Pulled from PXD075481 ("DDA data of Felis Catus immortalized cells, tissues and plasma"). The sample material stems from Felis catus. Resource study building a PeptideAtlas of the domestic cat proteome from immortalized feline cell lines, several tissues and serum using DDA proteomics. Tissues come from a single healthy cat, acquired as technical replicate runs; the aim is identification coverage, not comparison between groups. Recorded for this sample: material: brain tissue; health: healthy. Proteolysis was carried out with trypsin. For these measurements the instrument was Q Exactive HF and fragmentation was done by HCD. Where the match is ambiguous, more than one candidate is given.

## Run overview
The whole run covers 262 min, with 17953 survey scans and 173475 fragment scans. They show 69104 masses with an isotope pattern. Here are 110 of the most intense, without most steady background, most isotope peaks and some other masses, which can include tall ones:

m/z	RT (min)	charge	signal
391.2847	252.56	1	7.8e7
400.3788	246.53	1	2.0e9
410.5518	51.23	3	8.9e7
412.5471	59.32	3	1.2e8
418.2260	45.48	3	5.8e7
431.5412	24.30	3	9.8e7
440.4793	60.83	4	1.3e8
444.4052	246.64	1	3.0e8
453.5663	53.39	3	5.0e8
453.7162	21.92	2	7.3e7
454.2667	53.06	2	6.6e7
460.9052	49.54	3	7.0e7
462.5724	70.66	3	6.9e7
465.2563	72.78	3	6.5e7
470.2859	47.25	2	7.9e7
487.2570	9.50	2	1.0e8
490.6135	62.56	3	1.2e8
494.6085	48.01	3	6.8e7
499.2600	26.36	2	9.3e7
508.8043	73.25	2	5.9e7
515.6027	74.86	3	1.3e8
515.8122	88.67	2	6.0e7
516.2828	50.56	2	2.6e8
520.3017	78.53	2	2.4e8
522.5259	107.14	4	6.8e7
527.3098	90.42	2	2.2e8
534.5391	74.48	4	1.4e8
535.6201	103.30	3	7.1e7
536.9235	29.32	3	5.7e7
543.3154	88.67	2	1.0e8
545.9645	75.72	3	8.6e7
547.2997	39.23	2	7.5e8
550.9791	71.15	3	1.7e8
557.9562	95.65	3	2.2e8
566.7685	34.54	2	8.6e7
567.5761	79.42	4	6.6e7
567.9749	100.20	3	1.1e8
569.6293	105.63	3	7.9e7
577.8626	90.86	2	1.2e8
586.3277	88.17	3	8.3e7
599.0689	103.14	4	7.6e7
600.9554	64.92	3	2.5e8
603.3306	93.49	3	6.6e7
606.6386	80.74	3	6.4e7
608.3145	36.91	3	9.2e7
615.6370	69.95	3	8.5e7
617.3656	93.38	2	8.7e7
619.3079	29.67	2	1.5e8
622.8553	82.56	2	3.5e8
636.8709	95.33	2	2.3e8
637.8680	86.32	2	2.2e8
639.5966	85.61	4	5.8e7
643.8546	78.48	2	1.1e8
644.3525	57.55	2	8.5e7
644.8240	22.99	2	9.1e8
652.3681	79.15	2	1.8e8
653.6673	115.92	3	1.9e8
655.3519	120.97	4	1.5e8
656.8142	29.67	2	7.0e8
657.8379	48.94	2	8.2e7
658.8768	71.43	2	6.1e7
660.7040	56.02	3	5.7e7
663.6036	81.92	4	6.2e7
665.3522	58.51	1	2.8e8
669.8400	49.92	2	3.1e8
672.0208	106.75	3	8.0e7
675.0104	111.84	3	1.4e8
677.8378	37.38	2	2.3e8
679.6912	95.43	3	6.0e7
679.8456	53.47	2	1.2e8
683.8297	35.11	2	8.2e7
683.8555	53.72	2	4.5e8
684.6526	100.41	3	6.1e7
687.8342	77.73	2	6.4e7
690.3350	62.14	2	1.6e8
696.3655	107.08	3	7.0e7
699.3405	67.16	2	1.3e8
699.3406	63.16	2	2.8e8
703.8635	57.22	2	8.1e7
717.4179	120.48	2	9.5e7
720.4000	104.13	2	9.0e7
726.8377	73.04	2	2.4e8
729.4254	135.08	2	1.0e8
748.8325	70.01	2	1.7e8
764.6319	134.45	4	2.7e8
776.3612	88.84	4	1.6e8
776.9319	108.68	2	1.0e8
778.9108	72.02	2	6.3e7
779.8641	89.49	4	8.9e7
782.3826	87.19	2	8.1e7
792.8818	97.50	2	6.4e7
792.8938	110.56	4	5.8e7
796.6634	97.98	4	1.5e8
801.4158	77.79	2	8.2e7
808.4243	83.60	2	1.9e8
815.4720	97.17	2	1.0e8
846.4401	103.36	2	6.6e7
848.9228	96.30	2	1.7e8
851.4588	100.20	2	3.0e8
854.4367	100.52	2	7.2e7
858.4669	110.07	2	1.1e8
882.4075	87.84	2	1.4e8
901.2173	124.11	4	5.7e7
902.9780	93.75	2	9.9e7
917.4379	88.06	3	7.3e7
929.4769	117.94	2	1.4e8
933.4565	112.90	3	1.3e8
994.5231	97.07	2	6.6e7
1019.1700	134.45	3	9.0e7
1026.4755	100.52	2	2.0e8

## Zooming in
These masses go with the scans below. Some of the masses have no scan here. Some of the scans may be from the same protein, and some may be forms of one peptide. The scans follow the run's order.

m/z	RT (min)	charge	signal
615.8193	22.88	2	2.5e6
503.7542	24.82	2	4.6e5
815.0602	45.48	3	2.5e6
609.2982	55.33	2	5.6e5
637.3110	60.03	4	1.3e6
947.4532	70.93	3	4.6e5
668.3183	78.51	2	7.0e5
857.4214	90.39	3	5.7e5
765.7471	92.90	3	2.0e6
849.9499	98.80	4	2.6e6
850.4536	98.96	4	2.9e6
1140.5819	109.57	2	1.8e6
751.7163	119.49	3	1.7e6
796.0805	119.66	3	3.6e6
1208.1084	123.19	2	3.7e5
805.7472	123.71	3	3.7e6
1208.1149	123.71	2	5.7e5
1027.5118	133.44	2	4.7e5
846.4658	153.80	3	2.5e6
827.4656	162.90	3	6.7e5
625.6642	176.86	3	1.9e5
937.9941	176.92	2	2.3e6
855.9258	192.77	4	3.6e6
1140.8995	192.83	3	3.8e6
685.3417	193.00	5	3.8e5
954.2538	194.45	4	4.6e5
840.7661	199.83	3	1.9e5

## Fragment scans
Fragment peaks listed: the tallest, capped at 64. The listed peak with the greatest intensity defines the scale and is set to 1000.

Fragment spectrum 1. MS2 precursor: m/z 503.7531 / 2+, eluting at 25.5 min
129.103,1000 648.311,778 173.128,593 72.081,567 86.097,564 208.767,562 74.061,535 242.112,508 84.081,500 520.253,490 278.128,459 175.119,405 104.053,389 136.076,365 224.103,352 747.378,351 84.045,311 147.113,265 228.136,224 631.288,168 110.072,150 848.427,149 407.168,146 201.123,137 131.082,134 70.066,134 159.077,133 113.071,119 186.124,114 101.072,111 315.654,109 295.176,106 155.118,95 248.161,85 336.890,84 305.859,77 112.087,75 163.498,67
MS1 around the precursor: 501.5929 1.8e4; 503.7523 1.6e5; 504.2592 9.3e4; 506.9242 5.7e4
Candidate: GTTVQLECR, 99%
Ion assignments:
648.311	y5
173.128	TV-CO internal
72.081	immonium V
86.097	immonium L/I
74.061	immonium T
242.112	b3-H2O
520.253	y4
278.128	y2
175.119	y1
747.378	y6
84.045	immonium E-H2O
228.136	VQ internal
631.288	y5-NH3
848.427	y7
407.168	y3
201.123	TV internal
131.082	a2
159.077	b2
101.072	immonium Q
315.654	y5-H2O^2+
112.087	immonium R-NH3

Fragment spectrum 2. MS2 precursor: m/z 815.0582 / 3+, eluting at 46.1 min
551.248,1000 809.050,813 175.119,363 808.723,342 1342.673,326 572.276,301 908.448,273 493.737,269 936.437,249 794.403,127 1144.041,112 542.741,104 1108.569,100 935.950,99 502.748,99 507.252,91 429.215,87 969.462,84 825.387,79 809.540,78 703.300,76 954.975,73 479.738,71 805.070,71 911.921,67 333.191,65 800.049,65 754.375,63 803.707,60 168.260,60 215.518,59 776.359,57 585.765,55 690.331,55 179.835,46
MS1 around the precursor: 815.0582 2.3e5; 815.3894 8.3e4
Candidate: RGVSGDREEN[Deamidated]SFSLNSSISSSAR, 95%
Ion assignments:
551.248	b10^2+
809.050	parent-H2O^3+
175.119	y1
1342.673	y13
572.276	b6
908.448	y9
493.737	b9^2+
936.437	y17^2+
794.403	y8
1144.041	y22^2+
542.741	b10-NH3^2+
1108.569	y11
502.748	y10-NH3^2+
507.252	y5
429.215	b8^2+
825.387	b15^2+
703.300	b13-NH3^2+
333.191	y3
585.765	b11-H2O^2+
690.331	y7-NH3

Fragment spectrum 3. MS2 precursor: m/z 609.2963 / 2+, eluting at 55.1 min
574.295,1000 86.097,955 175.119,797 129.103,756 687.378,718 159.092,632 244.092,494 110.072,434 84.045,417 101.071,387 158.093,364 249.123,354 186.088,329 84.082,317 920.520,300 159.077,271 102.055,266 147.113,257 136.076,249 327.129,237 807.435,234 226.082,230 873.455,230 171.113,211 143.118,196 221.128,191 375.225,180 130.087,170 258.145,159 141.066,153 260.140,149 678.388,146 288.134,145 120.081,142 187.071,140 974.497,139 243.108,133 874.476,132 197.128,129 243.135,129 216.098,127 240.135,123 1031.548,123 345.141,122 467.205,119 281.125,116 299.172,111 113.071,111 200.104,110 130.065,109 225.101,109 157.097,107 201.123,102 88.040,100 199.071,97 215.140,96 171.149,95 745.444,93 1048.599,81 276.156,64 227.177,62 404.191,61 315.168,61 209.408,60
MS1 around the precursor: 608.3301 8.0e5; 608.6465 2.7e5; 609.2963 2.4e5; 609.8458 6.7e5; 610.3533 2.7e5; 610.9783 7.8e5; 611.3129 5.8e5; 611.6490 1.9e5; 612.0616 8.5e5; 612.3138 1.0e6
Candidate: ENTWIGLNDR, 99%
Ion assignments:
574.295	y5
86.097	immonium L/I
175.119	y1
687.378	y6
159.092	immonium W
244.092	b2
84.045	immonium E-H2O
158.093	y1-NH3
102.055	a1
327.129	b3-H2O
226.082	b2-H2O
873.455	y7
260.140	TW-CO internal
288.134	TW internal
974.497	y8
216.098	a2
345.141	b3
88.040	immonium D
404.191	y3
Likely co-fragmented peptide: VAQLEQVYIR, 2+, precursor 609.84. Ions: b2 171.113, b3 299.172, y5 678.388, y6 807.435, y7 920.520

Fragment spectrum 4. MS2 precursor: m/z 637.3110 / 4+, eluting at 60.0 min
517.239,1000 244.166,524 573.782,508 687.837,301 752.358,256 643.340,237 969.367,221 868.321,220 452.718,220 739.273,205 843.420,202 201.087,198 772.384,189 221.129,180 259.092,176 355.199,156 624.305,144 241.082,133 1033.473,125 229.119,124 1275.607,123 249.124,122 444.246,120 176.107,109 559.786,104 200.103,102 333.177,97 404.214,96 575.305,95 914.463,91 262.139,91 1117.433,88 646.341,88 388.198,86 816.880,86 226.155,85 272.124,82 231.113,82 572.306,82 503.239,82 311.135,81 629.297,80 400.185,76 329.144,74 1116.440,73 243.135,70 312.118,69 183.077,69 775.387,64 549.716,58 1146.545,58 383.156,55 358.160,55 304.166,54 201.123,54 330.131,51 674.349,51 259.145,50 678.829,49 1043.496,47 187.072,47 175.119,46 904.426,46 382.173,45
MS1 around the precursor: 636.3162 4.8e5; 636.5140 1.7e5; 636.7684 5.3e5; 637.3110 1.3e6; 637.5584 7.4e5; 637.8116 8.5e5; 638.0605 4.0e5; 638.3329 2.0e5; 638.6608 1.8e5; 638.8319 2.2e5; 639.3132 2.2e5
Candidate: RPSPHAEEELEVEEAAEAQAEPK, 99%
Ion assignments:
517.239	b9^2+
244.166	y2
573.782	b10^2+
687.837	b12^2+
752.358	b13^2+
643.340	y6
452.718	b8^2+
843.420	y8
201.087	AE internal
772.384	y7
259.092	EE internal
355.199	y3-H2O
241.082	EE-H2O internal
1033.473	b9
229.119	EV internal
1275.607	b11
444.246	y4
200.103	AQ internal
575.305	b5
914.463	y9
646.341	b6
388.198	b7^2+
816.880	b14^2+
226.155	y2-H2O
272.124	EAA internal
572.306	y5
311.135	EAQ-H2O internal
629.297	b11-H2O^2+
400.185	AEAQ internal
329.144	EAQ internal
243.135	EL internal
312.118	AEE-H2O internal
183.077	AE-H2O internal
775.387	b7
1146.545	b10
358.160	EVE internal
201.123	EV-CO internal
330.131	AEE internal
678.829	b12-H2O^2+
1043.496	y10
904.426	b8

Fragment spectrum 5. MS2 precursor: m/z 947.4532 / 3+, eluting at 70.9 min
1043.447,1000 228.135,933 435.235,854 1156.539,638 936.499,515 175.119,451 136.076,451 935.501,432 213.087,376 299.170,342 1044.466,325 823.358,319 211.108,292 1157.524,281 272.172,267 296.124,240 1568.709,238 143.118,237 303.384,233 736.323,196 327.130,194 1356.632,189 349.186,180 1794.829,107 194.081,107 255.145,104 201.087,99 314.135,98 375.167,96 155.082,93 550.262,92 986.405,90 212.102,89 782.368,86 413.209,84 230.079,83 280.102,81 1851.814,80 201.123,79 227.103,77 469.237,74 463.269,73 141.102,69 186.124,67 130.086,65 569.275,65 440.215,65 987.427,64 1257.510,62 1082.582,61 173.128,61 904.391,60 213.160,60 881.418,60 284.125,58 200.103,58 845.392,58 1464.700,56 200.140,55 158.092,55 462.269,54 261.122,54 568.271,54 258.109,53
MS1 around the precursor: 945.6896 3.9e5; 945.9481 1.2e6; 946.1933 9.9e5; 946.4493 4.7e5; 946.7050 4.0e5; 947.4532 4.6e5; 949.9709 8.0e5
Candidate: VQAENDFGKGPEPDTVIGYSGEDYPR, 99%
Ion assignments:
1043.447	y9
228.135	b2
435.235	y3
1156.539	y10
175.119	y1
136.076	immonium Y
213.087	PD internal
299.170	b3
1044.466	b20-NH3^2+
823.358	y7
211.108	b2-NH3
272.172	y2
296.124	PDT-H2O internal
1568.709	y14
736.323	y6
1356.632	y12
1794.829	y16
255.145	y2-NH3
201.087	AE internal
314.135	PDT internal
155.082	GP internal
550.262	y4
986.405	y8
230.079	ND internal
1851.814	y17
201.123	TV internal
227.103	PE internal
186.124	GK internal
173.128	TV-CO internal
213.160	VI internal
284.125	GPE internal
200.103	QA internal
200.140	a2
158.092	y1-NH3
261.122	YP internal

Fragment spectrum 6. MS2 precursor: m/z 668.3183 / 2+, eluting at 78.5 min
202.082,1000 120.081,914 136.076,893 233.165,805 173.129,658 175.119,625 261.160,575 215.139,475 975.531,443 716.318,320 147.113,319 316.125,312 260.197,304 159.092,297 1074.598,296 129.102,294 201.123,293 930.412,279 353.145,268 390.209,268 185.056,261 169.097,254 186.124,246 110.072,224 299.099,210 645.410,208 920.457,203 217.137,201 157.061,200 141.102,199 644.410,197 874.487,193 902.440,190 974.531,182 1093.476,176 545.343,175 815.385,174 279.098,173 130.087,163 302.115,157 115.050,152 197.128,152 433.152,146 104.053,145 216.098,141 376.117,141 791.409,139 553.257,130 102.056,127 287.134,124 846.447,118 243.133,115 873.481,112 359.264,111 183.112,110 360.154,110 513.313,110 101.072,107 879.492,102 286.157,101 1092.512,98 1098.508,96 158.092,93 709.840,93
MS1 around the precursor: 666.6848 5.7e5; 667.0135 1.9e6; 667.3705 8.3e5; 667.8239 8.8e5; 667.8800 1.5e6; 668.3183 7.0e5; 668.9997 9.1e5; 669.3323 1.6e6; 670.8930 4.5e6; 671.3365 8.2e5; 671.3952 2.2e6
Candidate: ELYDVYC[Carbamidomethyl]FAR, 99%
Ion assignments:
120.081	immonium F
136.076	immonium Y
175.119	y1
215.139	a2
716.318	y5
930.412	y7
1093.476	y8
815.385	y6
553.257	y4
102.056	a1
243.133	b2
158.092	y1-NH3
Likely co-fragmented peptide: SNNVEMDWVLK, 2+, precursor 667.83. Ions: y1 147.113, b2 202.082, y2 260.197, b3 316.125, y3 359.264, y4 545.343, y6 791.409, y7 920.457

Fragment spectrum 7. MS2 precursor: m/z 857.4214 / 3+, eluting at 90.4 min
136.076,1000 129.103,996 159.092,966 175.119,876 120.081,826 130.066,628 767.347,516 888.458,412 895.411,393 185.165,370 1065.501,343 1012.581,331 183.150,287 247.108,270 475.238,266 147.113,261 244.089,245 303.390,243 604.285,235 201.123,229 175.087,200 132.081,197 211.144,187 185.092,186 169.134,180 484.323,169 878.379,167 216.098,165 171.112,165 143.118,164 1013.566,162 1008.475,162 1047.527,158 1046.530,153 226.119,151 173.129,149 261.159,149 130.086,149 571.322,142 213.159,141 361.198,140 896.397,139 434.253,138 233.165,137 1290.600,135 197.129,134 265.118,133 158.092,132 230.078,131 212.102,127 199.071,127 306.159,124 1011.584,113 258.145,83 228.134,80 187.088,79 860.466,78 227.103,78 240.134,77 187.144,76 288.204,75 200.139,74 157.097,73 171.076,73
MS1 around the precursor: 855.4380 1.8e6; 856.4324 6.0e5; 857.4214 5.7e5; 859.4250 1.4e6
Candidate: IVERDFQWTDNTGLQYENWR, 99%
Ion assignments:
136.076	immonium Y
159.092	immonium W
175.119	y1
120.081	immonium F
767.347	y5
888.458	b7
895.411	y6
185.165	a2
1065.501	y8
475.238	y3
604.285	y4
878.379	y6-NH3
216.098	NT internal
171.112	GL internal
143.118	GL-CO internal
1008.475	y7
213.159	b2
361.198	y2
1290.600	b10
158.092	y1-NH3
230.078	DN internal
860.466	a7

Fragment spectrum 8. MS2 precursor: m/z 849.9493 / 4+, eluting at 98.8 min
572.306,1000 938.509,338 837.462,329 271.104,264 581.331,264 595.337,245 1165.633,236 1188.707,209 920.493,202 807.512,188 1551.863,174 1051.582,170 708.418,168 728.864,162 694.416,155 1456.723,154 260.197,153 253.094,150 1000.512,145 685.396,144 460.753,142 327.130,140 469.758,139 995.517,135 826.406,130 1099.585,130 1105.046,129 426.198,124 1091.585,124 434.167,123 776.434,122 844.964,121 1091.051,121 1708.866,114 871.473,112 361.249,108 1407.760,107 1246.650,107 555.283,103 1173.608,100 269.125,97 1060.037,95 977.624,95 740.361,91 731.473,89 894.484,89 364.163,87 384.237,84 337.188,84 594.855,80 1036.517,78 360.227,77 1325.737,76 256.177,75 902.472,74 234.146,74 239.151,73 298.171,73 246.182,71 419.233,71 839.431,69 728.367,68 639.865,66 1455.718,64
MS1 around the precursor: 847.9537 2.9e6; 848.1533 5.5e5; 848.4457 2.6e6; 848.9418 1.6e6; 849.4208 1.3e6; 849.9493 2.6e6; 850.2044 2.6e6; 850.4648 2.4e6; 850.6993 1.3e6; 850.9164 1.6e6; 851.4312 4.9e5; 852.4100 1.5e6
Candidate: VRQPNLETINLEWDHPEHPNGILIGYTLK, 99%
Ion assignments:
938.509	b8
837.462	b7
581.331	y5
595.337	b5
1165.633	b10
1188.707	y11
920.493	b8-H2O
1551.863	y14
1051.582	b9
708.418	b6
694.416	y6
260.197	y2
253.094	DH internal
460.753	b8-H2O^2+
469.758	b8^2+
995.517	y17^2+
826.406	b21^3+
1105.046	b18^2+
776.434	y14^2+
844.964	y15^2+
1708.866	b14
361.249	y3
1407.760	b12
555.283	PNLET internal
1173.608	y20^2+
269.125	PNG internal
1060.037	y18^2+
364.163	HPE internal
384.237	b3
594.855	y11^2+
1036.517	b17^2+
256.177	b2
902.472	y16^2+
239.151	b2-NH3
298.171	b5^2+
419.233	b7^2+
639.865	b11^2+

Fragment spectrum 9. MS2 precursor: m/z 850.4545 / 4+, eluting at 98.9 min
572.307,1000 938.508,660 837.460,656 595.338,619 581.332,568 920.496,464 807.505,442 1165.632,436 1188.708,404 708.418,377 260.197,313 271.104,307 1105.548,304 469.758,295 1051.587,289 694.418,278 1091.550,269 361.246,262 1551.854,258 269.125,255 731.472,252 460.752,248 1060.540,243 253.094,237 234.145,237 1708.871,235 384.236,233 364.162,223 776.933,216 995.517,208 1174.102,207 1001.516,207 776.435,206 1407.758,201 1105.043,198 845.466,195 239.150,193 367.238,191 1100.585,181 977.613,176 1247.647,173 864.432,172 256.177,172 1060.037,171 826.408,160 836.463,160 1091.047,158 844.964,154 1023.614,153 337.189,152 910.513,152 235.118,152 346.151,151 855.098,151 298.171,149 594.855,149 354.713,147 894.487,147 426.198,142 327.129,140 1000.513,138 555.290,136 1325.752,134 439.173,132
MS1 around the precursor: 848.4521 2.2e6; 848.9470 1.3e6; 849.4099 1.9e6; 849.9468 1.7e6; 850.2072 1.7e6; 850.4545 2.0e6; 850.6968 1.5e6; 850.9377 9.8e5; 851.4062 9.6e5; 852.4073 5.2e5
Candidate: VRQPNLETINLEWDHPEHPNGILIGYTLK at M+2, 99%
Ion assignments:
938.508	b8
837.460	b7
595.338	b5
581.332	y5
920.496	b8-H2O
807.505	y7
1165.632	b10
1188.708	y11
708.418	b6
260.197	y2
1105.548	b18^2+ M+1
469.758	b8^2+
1051.587	b9
694.418	y6
361.246	y3
1551.854	y14
269.125	PNG internal
460.752	b8-H2O^2+
1060.540	y18^2+ M+1
253.094	DH internal
1708.871	b14
384.236	b3
364.162	HPE internal
776.933	y14^2+ M+1
995.517	y17^2+
776.435	y14^2+
1407.758	b12
1105.043	b18^2+
845.466	y15^2+ M+1
239.150	b2-NH3
977.613	y9
256.177	b2
1060.037	y18^2+
826.408	b21^3+
844.964	y15^2+
910.513	a8
235.118	HP internal
346.151	HPE-H2O internal
298.171	b5^2+
594.855	y11^2+
354.713	b6^2+
1325.752	y12
439.173	WDH internal

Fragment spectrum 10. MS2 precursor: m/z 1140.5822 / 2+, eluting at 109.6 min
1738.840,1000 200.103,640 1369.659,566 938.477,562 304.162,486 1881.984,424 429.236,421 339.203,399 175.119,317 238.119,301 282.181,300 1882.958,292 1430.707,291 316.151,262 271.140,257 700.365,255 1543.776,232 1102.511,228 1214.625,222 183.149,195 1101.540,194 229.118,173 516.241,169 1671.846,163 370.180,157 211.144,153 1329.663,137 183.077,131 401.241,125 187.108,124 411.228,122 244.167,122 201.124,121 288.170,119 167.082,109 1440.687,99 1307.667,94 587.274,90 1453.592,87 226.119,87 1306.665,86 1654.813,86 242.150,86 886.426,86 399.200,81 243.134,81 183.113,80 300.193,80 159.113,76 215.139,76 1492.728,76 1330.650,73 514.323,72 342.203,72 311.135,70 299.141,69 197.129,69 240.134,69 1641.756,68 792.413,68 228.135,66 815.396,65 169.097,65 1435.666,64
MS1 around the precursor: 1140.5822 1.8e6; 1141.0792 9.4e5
Candidate: AQAQPIQLTDLYPGMTYTLR, 99%
Ion assignments:
200.103	b2
938.477	y8
1881.984	y16
339.203	QPI internal
175.119	y1
1430.707	y12
271.140	b3
1543.776	y13
1214.625	y10
1101.540	y9
1671.846	y14
1329.663	y11
183.077	b2-NH3
1654.813	y14-NH3
399.200	b4

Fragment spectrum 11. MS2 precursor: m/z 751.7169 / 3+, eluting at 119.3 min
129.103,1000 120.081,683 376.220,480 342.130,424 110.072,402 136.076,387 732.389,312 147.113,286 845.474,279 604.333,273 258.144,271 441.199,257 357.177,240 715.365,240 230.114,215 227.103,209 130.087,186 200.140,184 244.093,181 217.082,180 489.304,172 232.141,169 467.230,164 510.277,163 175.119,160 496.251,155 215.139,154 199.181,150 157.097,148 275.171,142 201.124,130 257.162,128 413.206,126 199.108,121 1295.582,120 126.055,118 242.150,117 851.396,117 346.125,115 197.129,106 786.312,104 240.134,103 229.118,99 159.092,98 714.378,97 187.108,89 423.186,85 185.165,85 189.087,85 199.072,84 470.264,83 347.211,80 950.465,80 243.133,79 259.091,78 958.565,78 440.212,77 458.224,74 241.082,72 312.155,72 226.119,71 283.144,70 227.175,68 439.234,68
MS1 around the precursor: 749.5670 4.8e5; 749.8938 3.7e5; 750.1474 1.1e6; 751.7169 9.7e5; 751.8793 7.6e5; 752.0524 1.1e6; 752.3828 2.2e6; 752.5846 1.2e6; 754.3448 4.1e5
Candidate: AKFYPEDVSEELIQDITQK, 99%
Ion assignments:
129.103	y1-H2O
120.081	immonium F
376.220	y3
342.130	PED internal
136.076	immonium Y
732.389	y6
147.113	y1
845.474	y7
604.333	y5
258.144	y2-NH3
441.199	PEDV internal
357.177	IQD internal
715.365	y6-NH3
230.114	TQ internal
227.103	PE internal
130.087	y1-NH3
200.140	b2
244.093	QD internal
217.082	SE internal
489.304	y4
510.277	b4
215.139	IT internal
199.181	LI-CO internal
275.171	y2
201.124	DI-CO internal
257.162	y2-H2O
199.108	PE-CO internal
1295.582	b11
242.150	IQ internal
851.396	b7
346.125	SEE internal
197.129	IT-H2O internal
229.118	DI internal
714.378	y6-H2O
187.108	VS internal
189.087	SE-CO internal
199.072	SE-H2O internal
470.264	LIQD internal
347.211	b3
950.465	b8
243.133	EL internal
259.091	EE internal
958.565	y8
458.224	QDIT internal
241.082	EE-H2O internal
227.175	LI internal
439.234	KFY internal

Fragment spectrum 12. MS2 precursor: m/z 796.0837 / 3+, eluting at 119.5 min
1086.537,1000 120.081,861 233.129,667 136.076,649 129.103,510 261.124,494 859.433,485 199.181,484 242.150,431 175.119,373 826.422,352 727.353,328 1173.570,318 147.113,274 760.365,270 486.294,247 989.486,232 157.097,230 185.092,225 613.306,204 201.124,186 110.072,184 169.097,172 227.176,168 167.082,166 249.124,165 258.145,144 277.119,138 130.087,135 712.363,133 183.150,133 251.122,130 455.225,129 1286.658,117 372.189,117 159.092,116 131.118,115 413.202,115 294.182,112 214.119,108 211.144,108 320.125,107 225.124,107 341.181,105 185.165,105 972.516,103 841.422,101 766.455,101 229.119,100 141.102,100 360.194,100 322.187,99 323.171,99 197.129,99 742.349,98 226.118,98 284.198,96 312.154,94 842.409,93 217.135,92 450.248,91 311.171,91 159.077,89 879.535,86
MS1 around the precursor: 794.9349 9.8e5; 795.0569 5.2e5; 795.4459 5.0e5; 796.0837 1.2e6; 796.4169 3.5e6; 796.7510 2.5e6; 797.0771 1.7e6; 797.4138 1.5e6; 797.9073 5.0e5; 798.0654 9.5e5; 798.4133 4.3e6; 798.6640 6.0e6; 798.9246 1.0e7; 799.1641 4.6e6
Candidate: FPGSVNSAVLQLSPYVNYQFR, 99%
Ion assignments:
1086.537	y8
120.081	immonium F
233.129	PY-CO internal
136.076	immonium Y
261.124	PY internal
859.433	b9
242.150	LQ internal
175.119	y1
826.422	y6
727.353	y5
1173.570	y9
760.365	b8
989.486	y7
157.097	SP-CO internal
185.092	SP internal
613.306	y4
201.124	LS internal
167.082	SP-H2O internal
258.145	SAV internal
455.225	PGSVN internal
1286.658	y10
372.189	VNSA internal
214.119	VN internal
341.181	PGSV internal
972.516	b10
841.422	b9-H2O
360.194	PYV internal
322.187	y2
742.349	b8-H2O
284.198	AVL internal
842.409	b9-NH3
217.135	a2
450.248	y3
159.077	SA internal

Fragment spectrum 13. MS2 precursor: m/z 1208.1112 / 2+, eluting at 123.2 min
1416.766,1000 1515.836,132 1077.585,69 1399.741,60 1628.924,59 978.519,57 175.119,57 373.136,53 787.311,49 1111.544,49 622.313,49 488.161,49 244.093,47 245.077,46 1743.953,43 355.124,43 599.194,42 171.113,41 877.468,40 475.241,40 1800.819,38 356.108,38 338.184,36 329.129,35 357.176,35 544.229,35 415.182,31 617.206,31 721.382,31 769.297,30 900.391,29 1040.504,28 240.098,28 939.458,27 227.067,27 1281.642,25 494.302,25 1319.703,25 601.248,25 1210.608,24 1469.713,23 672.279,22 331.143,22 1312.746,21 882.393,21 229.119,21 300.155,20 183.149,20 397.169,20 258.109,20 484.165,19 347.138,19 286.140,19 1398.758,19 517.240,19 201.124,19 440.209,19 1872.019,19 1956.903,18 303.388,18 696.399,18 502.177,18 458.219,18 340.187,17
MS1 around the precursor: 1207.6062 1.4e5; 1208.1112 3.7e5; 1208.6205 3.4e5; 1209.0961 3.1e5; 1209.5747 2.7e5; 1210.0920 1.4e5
Candidate: GIEDEQDLVPLEVTGVVFHYR, 99%
Ion assignments:
1416.766	y12
1515.836	y13
1077.585	y9
1399.741	y12-NH3
1628.924	y14
978.519	y8
175.119	y1
373.136	DEQ internal
787.311	b7
622.313	y4
488.161	DEQD internal
244.093	QD internal
245.077	ED internal
1743.953	y15
355.124	DEQ-H2O internal
171.113	b2
877.468	y7
475.241	y3
338.184	y2
357.176	QDL internal
544.229	b5
415.182	b4
721.382	y5
769.297	b7-H2O
900.391	b8
240.098	EQ-H2O internal
227.067	ED-H2O internal
1319.703	y11
672.279	b6
882.393	b8-H2O
229.119	DL internal
300.155	b3
397.169	b4-H2O
258.109	EQ internal
1398.758	y12-H2O
201.124	VT internal
1872.019	y16
502.177	EDEQ internal
458.219	y3-NH3
340.187	PLE internal
Likely co-fragmented peptide: VSC[Carbamidomethyl]LGVTDDGMAVATGSWDSFLK, 2+, precursor 1208.60. Ions: b3 347.138, y8 939.458, y9 1040.504, y10 1111.544, y11 1210.608, y12 1281.642, y14 1469.713, y17 1800.819, y19 1956.903

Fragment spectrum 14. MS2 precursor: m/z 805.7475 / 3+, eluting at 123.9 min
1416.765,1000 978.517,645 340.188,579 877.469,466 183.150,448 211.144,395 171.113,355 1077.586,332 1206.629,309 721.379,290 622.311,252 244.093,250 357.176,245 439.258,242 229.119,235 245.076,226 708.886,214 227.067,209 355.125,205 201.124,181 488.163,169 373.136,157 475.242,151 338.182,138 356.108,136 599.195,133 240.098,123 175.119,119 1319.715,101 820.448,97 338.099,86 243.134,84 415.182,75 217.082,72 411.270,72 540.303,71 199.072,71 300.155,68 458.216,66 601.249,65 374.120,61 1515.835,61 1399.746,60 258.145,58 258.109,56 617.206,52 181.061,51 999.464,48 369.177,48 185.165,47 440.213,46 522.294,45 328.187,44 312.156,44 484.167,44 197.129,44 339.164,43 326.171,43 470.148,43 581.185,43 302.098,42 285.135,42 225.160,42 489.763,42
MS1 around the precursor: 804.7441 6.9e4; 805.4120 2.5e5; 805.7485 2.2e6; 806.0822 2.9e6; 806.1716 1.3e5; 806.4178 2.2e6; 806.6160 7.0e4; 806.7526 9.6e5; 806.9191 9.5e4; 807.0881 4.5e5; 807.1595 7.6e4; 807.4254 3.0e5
The same neutral mass as scan 13, in a different charge state. Recurring here: that scan's y4, y5, y7, y8, y9, y11, y12 and y13.
Candidate: GIEDEQDLVPLEVTGVVFHYR, 99%
Ion assignments:
1416.765	y12
978.517	y8
340.188	PLE internal
877.469	y7
183.150	PL-CO internal
211.144	PL internal
171.113	b2
1077.586	y9
1206.629	y10
721.379	y5
622.311	y4
244.093	QD internal
357.176	QDL internal
439.258	VPLE internal
229.119	DL internal
245.076	ED internal
708.886	y12^2+
227.067	ED-H2O internal
355.125	DEQ-H2O internal
201.124	VT internal
488.163	DEQD internal
373.136	DEQ internal
475.242	y3
338.182	y2
356.108	EDE-H2O internal
240.098	EQ-H2O internal
175.119	y1
1319.715	y11
820.448	y6
243.134	IE internal
415.182	b4
217.082	ED-CO internal
540.303	PLEVT internal
300.155	b3
458.216	y3-NH3
374.120	EDE internal
1515.835	y13
1399.746	y12-NH3
258.145	VTG internal
258.109	EQ internal
999.464	b9
328.187	DLV internal
197.129	VP internal
285.135	FH internal
489.763	y8^2+

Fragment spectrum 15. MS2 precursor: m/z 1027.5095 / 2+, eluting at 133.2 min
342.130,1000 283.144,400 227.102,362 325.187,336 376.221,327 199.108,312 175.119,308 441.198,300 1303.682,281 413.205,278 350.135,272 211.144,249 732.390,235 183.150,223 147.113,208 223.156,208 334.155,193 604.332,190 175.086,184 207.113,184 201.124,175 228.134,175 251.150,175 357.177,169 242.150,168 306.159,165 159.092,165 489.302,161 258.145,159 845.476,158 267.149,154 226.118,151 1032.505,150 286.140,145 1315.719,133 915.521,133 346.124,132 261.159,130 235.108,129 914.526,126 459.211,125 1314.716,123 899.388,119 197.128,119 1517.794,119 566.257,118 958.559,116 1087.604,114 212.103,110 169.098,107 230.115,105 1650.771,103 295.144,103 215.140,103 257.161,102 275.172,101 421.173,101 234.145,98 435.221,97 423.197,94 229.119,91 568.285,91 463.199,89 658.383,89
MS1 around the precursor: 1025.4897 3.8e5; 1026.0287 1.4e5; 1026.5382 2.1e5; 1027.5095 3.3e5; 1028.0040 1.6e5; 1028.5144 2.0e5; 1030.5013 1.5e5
Compared with scan 11, the neutral mass is about 199.12 Da lighter. The peaks in common include that scan's y1, y2, y3, y4, y5, y6, y7 and y8.
Candidate: FYPEDVSEELIQDITQK, 99%
Ion assignments:
342.130	PED internal
283.144	a2
376.221	y3
441.198	PEDV internal
1303.682	y11
732.390	y6
147.113	y1
604.332	y5
357.177	IQD internal
489.302	y4
258.145	y2-NH3
845.476	y7
346.124	SEE internal
459.211	SEEL internal
958.559	y8
1087.604	y9
257.161	y2-H2O
275.172	y2

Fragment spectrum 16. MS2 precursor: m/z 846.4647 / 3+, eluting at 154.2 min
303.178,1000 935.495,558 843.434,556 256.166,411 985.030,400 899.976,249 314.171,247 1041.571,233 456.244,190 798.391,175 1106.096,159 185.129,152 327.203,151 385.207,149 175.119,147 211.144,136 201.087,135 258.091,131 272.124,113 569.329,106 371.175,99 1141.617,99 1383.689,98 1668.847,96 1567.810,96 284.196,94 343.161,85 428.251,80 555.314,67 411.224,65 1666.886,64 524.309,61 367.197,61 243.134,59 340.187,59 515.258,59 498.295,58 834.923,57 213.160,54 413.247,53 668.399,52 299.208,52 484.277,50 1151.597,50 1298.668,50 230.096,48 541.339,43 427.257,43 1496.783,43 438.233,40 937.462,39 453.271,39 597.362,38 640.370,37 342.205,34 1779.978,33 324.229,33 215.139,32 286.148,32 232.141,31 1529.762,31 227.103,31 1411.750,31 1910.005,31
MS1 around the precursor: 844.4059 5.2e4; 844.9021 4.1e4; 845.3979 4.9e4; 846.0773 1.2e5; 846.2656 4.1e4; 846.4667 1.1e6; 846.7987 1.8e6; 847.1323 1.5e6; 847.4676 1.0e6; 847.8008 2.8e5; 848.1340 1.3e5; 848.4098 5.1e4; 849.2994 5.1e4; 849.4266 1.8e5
Candidate: AALAELVALPC[Carbamidomethyl]LFTLRPWPDAGR, 99%
Ion assignments:
303.178	y3
935.495	y16^2+
843.434	y14^2+
256.166	b3
985.030	y17^2+
899.976	y15^2+
314.171	LAE internal
1041.571	y18^2+
456.244	b5
798.391	y7
1106.096	y19^2+
185.129	AL internal
327.203	b4
385.207	ALAE internal
175.119	y1
211.144	LP internal
201.087	AE internal
258.091	PC[Carbamidomethyl] internal
569.329	b6
371.175	LPC[Carbamidomethyl] internal
1141.617	y20^2+
1668.847	y14-NH3
284.196	LVA internal
428.251	a5
243.134	EL internal
515.258	y5
834.923	y14-NH3^2+
213.160	LV internal
668.399	b7
299.208	a4
1151.597	y10-NH3
1298.668	y11-NH3
230.096	PC[Carbamidomethyl]-CO internal
541.339	a6
427.257	LAEL internal
438.233	b5-H2O
937.462	y8-NH3
342.205	ELV internal
215.139	TL internal
232.141	y2
1411.750	y12-NH3

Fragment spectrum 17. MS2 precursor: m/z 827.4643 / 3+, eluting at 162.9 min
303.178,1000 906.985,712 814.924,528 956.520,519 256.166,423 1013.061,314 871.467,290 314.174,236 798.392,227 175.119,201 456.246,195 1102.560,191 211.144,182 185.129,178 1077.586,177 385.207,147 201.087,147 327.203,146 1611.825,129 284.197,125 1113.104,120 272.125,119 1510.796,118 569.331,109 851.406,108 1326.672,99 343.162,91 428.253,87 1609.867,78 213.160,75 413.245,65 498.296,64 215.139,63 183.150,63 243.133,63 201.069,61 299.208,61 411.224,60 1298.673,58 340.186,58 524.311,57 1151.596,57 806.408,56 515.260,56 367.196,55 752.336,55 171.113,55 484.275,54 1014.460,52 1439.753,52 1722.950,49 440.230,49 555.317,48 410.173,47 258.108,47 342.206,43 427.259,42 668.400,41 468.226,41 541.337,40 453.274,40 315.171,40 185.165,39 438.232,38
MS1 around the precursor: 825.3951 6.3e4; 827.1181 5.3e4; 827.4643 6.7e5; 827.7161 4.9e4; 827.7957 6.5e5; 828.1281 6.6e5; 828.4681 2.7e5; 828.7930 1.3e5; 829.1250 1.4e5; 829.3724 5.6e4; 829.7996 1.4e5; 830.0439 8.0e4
Against scan 16, the neutral mass is about 57.00 Da lighter. Shared peaks include scan 16's b4, b5, b6, b7, y1, y3, y5 and y7. Shifted by that mass, divided by the ion's charge: that scan's y14^2+ to 814.924, y15^2+ to 871.467, y16^2+ to 906.985, y17^2+ to 956.520, y18^2+ to 1013.061.
Candidate: AALAELVALPCLFTLRPWPDAGR, 99%
Ion assignments:
303.178	y3
906.985	y16^2+
814.924	y14^2+
956.520	y17^2+
256.166	b3
1013.061	y18^2+
871.467	y15^2+
314.174	LAE internal
798.392	y7
175.119	y1
456.246	b5
211.144	LP internal
185.129	AL internal
1077.586	y19^2+
385.207	ALAE internal
201.087	AE internal
327.203	b4
1611.825	y14-NH3
284.197	LVA internal
1113.104	y20^2+
569.331	b6
428.253	a5
213.160	LV internal
215.139	TL internal
183.150	LP-CO internal
243.133	EL internal
201.069	PC internal
299.208	a4
1298.673	y11-NH3
1151.596	y10-NH3
806.408	y14-NH3^2+
515.260	y5
171.113	VA internal
342.206	ELV internal
427.259	LAEL internal
668.400	b7
541.337	a6
185.165	LV-CO internal
438.232	b5-H2O

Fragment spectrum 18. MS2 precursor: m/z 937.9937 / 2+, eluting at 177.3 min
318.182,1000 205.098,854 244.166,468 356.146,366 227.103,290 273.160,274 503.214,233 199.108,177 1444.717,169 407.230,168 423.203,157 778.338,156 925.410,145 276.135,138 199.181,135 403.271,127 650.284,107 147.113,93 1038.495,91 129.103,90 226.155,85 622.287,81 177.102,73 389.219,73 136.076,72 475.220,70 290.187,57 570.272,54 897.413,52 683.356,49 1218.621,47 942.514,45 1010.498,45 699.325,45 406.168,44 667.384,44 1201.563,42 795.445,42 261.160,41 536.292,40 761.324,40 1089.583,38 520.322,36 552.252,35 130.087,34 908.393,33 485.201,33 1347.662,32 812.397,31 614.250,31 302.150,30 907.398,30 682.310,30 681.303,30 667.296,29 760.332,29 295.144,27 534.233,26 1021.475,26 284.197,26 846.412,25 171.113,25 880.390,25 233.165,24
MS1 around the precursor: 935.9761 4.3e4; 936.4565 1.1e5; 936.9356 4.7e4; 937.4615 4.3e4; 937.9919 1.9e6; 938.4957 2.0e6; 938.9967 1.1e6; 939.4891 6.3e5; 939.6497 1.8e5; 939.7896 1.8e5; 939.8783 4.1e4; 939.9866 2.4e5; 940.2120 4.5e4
Candidate: FGLIPEEFFQFLYPK, 99%
Ion assignments:
318.182	b3
205.098	b2
244.166	y2
356.146	PEE internal
227.103	PE internal
503.214	PEEF internal
199.108	PE-CO internal
1444.717	y11
407.230	y3
423.203	FFQ internal
778.338	PEEFFQ internal
276.135	FQ internal
650.284	PEEFF internal
147.113	y1
129.103	y1-H2O
226.155	y2-H2O
177.102	a2
389.219	y3-H2O
136.076	immonium Y
290.187	a3
570.272	FFQF internal
1218.621	y9
942.514	y7
667.384	y5
795.445	y6
261.160	FL internal
536.292	FQFL internal
1089.583	y8
130.087	y1-NH3
1347.662	y10
295.144	FF internal
284.197	GLI internal
171.113	GL internal
233.165	FL-CO internal

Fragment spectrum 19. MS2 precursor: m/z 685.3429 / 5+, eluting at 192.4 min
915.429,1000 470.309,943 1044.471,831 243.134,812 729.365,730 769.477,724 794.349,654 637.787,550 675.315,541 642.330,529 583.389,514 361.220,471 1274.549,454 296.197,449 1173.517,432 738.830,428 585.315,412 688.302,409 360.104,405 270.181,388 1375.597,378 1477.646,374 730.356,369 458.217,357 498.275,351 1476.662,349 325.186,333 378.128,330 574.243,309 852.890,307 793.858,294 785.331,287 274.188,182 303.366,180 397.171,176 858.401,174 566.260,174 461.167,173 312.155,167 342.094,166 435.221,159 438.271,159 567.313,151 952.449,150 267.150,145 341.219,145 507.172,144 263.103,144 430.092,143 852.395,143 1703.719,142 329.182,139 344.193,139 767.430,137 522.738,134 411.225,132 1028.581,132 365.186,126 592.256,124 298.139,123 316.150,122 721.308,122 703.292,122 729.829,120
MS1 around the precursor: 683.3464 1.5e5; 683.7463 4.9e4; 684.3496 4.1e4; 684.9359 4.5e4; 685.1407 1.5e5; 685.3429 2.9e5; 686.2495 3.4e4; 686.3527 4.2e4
Candidate: GVIESVVTIEDDFITVVQTTTEEGESGSHSVR at M+2, 99%
Ion assignments:
915.429	y9
1044.471	y10
243.134	IE internal
729.365	y7
794.349	y15-NH3^2+
637.787	y12^2+
642.330	y6
361.220	y3
1274.549	y12
1173.517	y11
738.830	y14^2+
585.315	b6
688.302	y13^2+
360.104	EDD internal
270.181	b3
1375.597	y13
458.217	y9^2+
498.275	y4
1476.662	y14
378.128	DDF internal
852.890	y16^2+ M+1
793.858	y15-H2O^2+
274.188	y2
858.401	y8
342.094	EDD-H2O internal
567.313	b6-H2O
952.449	y18^2+
507.172	EDDF internal
263.103	DF internal
852.395	y16^2+
329.182	VQT internal
344.193	y3-NH3
767.430	b8-H2O
522.738	y10^2+
365.186	y7^2+
298.139	ESV-H2O internal
316.150	ESV internal
729.829	y14-H2O^2+

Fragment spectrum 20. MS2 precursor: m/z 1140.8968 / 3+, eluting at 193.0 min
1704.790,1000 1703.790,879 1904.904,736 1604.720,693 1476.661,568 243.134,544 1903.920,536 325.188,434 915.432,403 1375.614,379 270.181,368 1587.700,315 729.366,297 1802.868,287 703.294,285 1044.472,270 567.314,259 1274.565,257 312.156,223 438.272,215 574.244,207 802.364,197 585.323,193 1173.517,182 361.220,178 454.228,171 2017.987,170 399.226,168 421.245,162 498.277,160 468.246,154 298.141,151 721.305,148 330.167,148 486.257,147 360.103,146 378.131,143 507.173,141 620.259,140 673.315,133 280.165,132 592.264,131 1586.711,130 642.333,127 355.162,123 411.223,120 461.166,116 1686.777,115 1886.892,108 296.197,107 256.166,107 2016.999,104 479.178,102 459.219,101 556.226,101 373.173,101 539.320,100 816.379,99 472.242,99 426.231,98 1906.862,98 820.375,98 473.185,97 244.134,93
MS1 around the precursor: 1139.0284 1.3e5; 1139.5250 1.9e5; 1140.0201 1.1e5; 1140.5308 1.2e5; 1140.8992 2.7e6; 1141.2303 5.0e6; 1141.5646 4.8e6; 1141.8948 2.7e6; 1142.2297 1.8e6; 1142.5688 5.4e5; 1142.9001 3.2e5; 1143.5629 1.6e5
Candidate: GVIESVVTIEDDFITVVQTTTEEGESGSHSVR, 99%
Ion assignments:
1704.790	y16 M+1
1703.790	y16
1604.720	y15
1476.661	y14
243.134	IE internal
1903.920	y18
915.432	y9
1375.614	y13
270.181	b3
1587.700	y15-NH3
729.366	y7
1802.868	y17
1044.472	y10
567.314	b6-H2O
1274.565	y12
312.156	IES-H2O internal
585.323	b6
1173.517	y11
361.220	y3
2017.987	y19 M+1
399.226	b4
498.277	y4
468.246	b5-H2O
330.167	IES internal
486.257	b5
360.103	EDD internal
378.131	DDF internal
507.173	EDDF internal
1586.711	y15-H2O
642.333	y6
1686.777	y16-NH3
1886.892	y18-NH3
2016.999	y19

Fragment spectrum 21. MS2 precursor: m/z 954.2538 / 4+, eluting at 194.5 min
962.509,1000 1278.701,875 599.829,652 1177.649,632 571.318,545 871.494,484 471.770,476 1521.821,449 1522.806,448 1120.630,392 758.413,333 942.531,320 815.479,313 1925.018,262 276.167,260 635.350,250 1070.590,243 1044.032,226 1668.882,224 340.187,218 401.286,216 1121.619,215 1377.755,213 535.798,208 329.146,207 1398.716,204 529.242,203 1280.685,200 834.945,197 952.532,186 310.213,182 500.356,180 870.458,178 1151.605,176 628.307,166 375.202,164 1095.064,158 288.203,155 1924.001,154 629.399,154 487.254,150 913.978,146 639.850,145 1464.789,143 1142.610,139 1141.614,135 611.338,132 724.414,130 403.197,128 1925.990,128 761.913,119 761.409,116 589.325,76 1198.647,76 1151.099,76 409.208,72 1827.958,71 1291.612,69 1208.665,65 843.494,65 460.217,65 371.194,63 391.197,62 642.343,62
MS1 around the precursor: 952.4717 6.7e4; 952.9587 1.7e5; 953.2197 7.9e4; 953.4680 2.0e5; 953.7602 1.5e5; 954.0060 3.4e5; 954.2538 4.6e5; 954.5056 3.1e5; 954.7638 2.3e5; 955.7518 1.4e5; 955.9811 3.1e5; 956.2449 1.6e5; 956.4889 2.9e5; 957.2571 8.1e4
Candidate: unknown

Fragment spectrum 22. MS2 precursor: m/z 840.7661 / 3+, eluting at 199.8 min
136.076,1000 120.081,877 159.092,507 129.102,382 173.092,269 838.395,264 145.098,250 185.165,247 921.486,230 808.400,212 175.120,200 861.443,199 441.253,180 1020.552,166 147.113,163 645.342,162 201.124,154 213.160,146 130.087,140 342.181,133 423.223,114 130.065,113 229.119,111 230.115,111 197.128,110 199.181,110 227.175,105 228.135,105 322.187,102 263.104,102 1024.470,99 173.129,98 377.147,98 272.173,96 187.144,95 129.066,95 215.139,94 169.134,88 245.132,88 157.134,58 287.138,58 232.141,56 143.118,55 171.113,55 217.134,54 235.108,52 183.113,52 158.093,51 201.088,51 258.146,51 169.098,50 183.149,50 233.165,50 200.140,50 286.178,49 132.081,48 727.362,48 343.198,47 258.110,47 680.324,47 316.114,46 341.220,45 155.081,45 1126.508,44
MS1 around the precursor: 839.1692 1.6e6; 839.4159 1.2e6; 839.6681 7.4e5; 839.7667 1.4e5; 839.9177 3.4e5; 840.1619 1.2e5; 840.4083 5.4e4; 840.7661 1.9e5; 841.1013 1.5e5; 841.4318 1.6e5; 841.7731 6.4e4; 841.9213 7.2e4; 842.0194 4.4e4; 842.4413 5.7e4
Candidate: VLPPFVGFYLVYTWGTQEFEK, 90%
Ion assignments:
136.076	immonium Y
120.081	immonium F
159.092	immonium W
129.102	y1-H2O
838.395	y7
185.165	a2
441.253	PPFV internal
1020.552	b9
147.113	y1
645.342	PPFVGF internal
213.160	b2
130.087	y1-NH3
342.181	PPF internal
423.223	y3
230.115	TQ internal
1024.470	y8
258.146	y2-H2O
258.110	QE internal
680.324	y5

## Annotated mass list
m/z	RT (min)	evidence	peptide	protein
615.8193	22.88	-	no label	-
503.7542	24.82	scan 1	GTTVQLECR	NFASC
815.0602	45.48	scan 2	RGVSGDREEN[Deamidated]SFSLNSSISSSAR	MAP2
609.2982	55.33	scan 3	ENTWIGLNDR	NCAN
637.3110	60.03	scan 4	RPSPHAEEELEVEEAAEAQAEPK	MAP2
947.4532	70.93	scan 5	VQAENDFGKGPEPDTVIGYSGEDYPR	a variant or close relative of NFASC
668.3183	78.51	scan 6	ELYDVYC[Carbamidomethyl]FAR	NCAN
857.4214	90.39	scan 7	IVERDFQWTDNTGLQYENWR	NCAN
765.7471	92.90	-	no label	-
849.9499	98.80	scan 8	VRQPNLETINLEWDHPEHPNGILIGYTLK	NFASC
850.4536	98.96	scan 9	VRQPNLETINLEWDHPEHPNGILIGYTLK at M+2	NFASC
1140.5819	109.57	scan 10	AQAQPIQLTDLYPGMTYTLR	NFASC
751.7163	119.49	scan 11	AKFYPEDVSEELIQDITQK	EZR
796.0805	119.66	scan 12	FPGSVNSAVLQLSPYVNYQFR	NFASC
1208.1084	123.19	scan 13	GIEDEQDLVPLEVTGVVFHYR	NCAN
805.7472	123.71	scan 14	GIEDEQDLVPLEVTGVVFHYR	NCAN
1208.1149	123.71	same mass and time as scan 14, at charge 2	GIEDEQDLVPLEVTGVVFHYR	NCAN
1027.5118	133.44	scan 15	FYPEDVSEELIQDITQK	EZR
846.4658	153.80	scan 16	AALAELVALPC[Carbamidomethyl]LFTLRPWPDAGR	NCAN
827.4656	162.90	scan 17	AALAELVALPCLFTLRPWPDAGR	NCAN
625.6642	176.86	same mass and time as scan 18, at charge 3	FGLIPEEFFQFLYPK	ATP5PB
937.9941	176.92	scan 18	FGLIPEEFFQFLYPK	ATP5PB
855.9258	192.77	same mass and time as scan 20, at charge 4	GVIESVVTIEDDFITVVQTTTEEGESGSHSVR	MAP2
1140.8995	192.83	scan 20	GVIESVVTIEDDFITVVQTTTEEGESGSHSVR	MAP2
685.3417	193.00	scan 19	GVIESVVTIEDDFITVVQTTTEEGESGSHSVR at M+2	MAP2
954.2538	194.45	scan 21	no label	-
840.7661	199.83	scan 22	VLPPFVGFYLVYTWGTQEFEK	UQCRQ

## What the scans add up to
- Scans 1, 5, 8, 9, 10 and 12: 5 peptides of Neurofascin (NFASC, A0ABI7YDU5) or of its close relatives.
- Scans 2, 4, 19 and 20: 3 peptides of Microtubule-associated protein (MAP2, A0ABI7YUH5). These scans cover residues 1453-1484, 1496-1518 and 1726-1748 of its 2001 residues.
- Scans 3, 6, 7, 13, 14, 16 and 17: 5 peptides of Neurocan (NCAN, A0ABI8A9A3). These scans cover residues 65-87, 161-181, 263-272 and 1194-1223 of its 1374 residues.
- Scans 11 and 15: 2 peptides of FERM domain-containing protein (EZR, A0ABI7YAY9). These scans cover residues 82-100 of its 639 residues.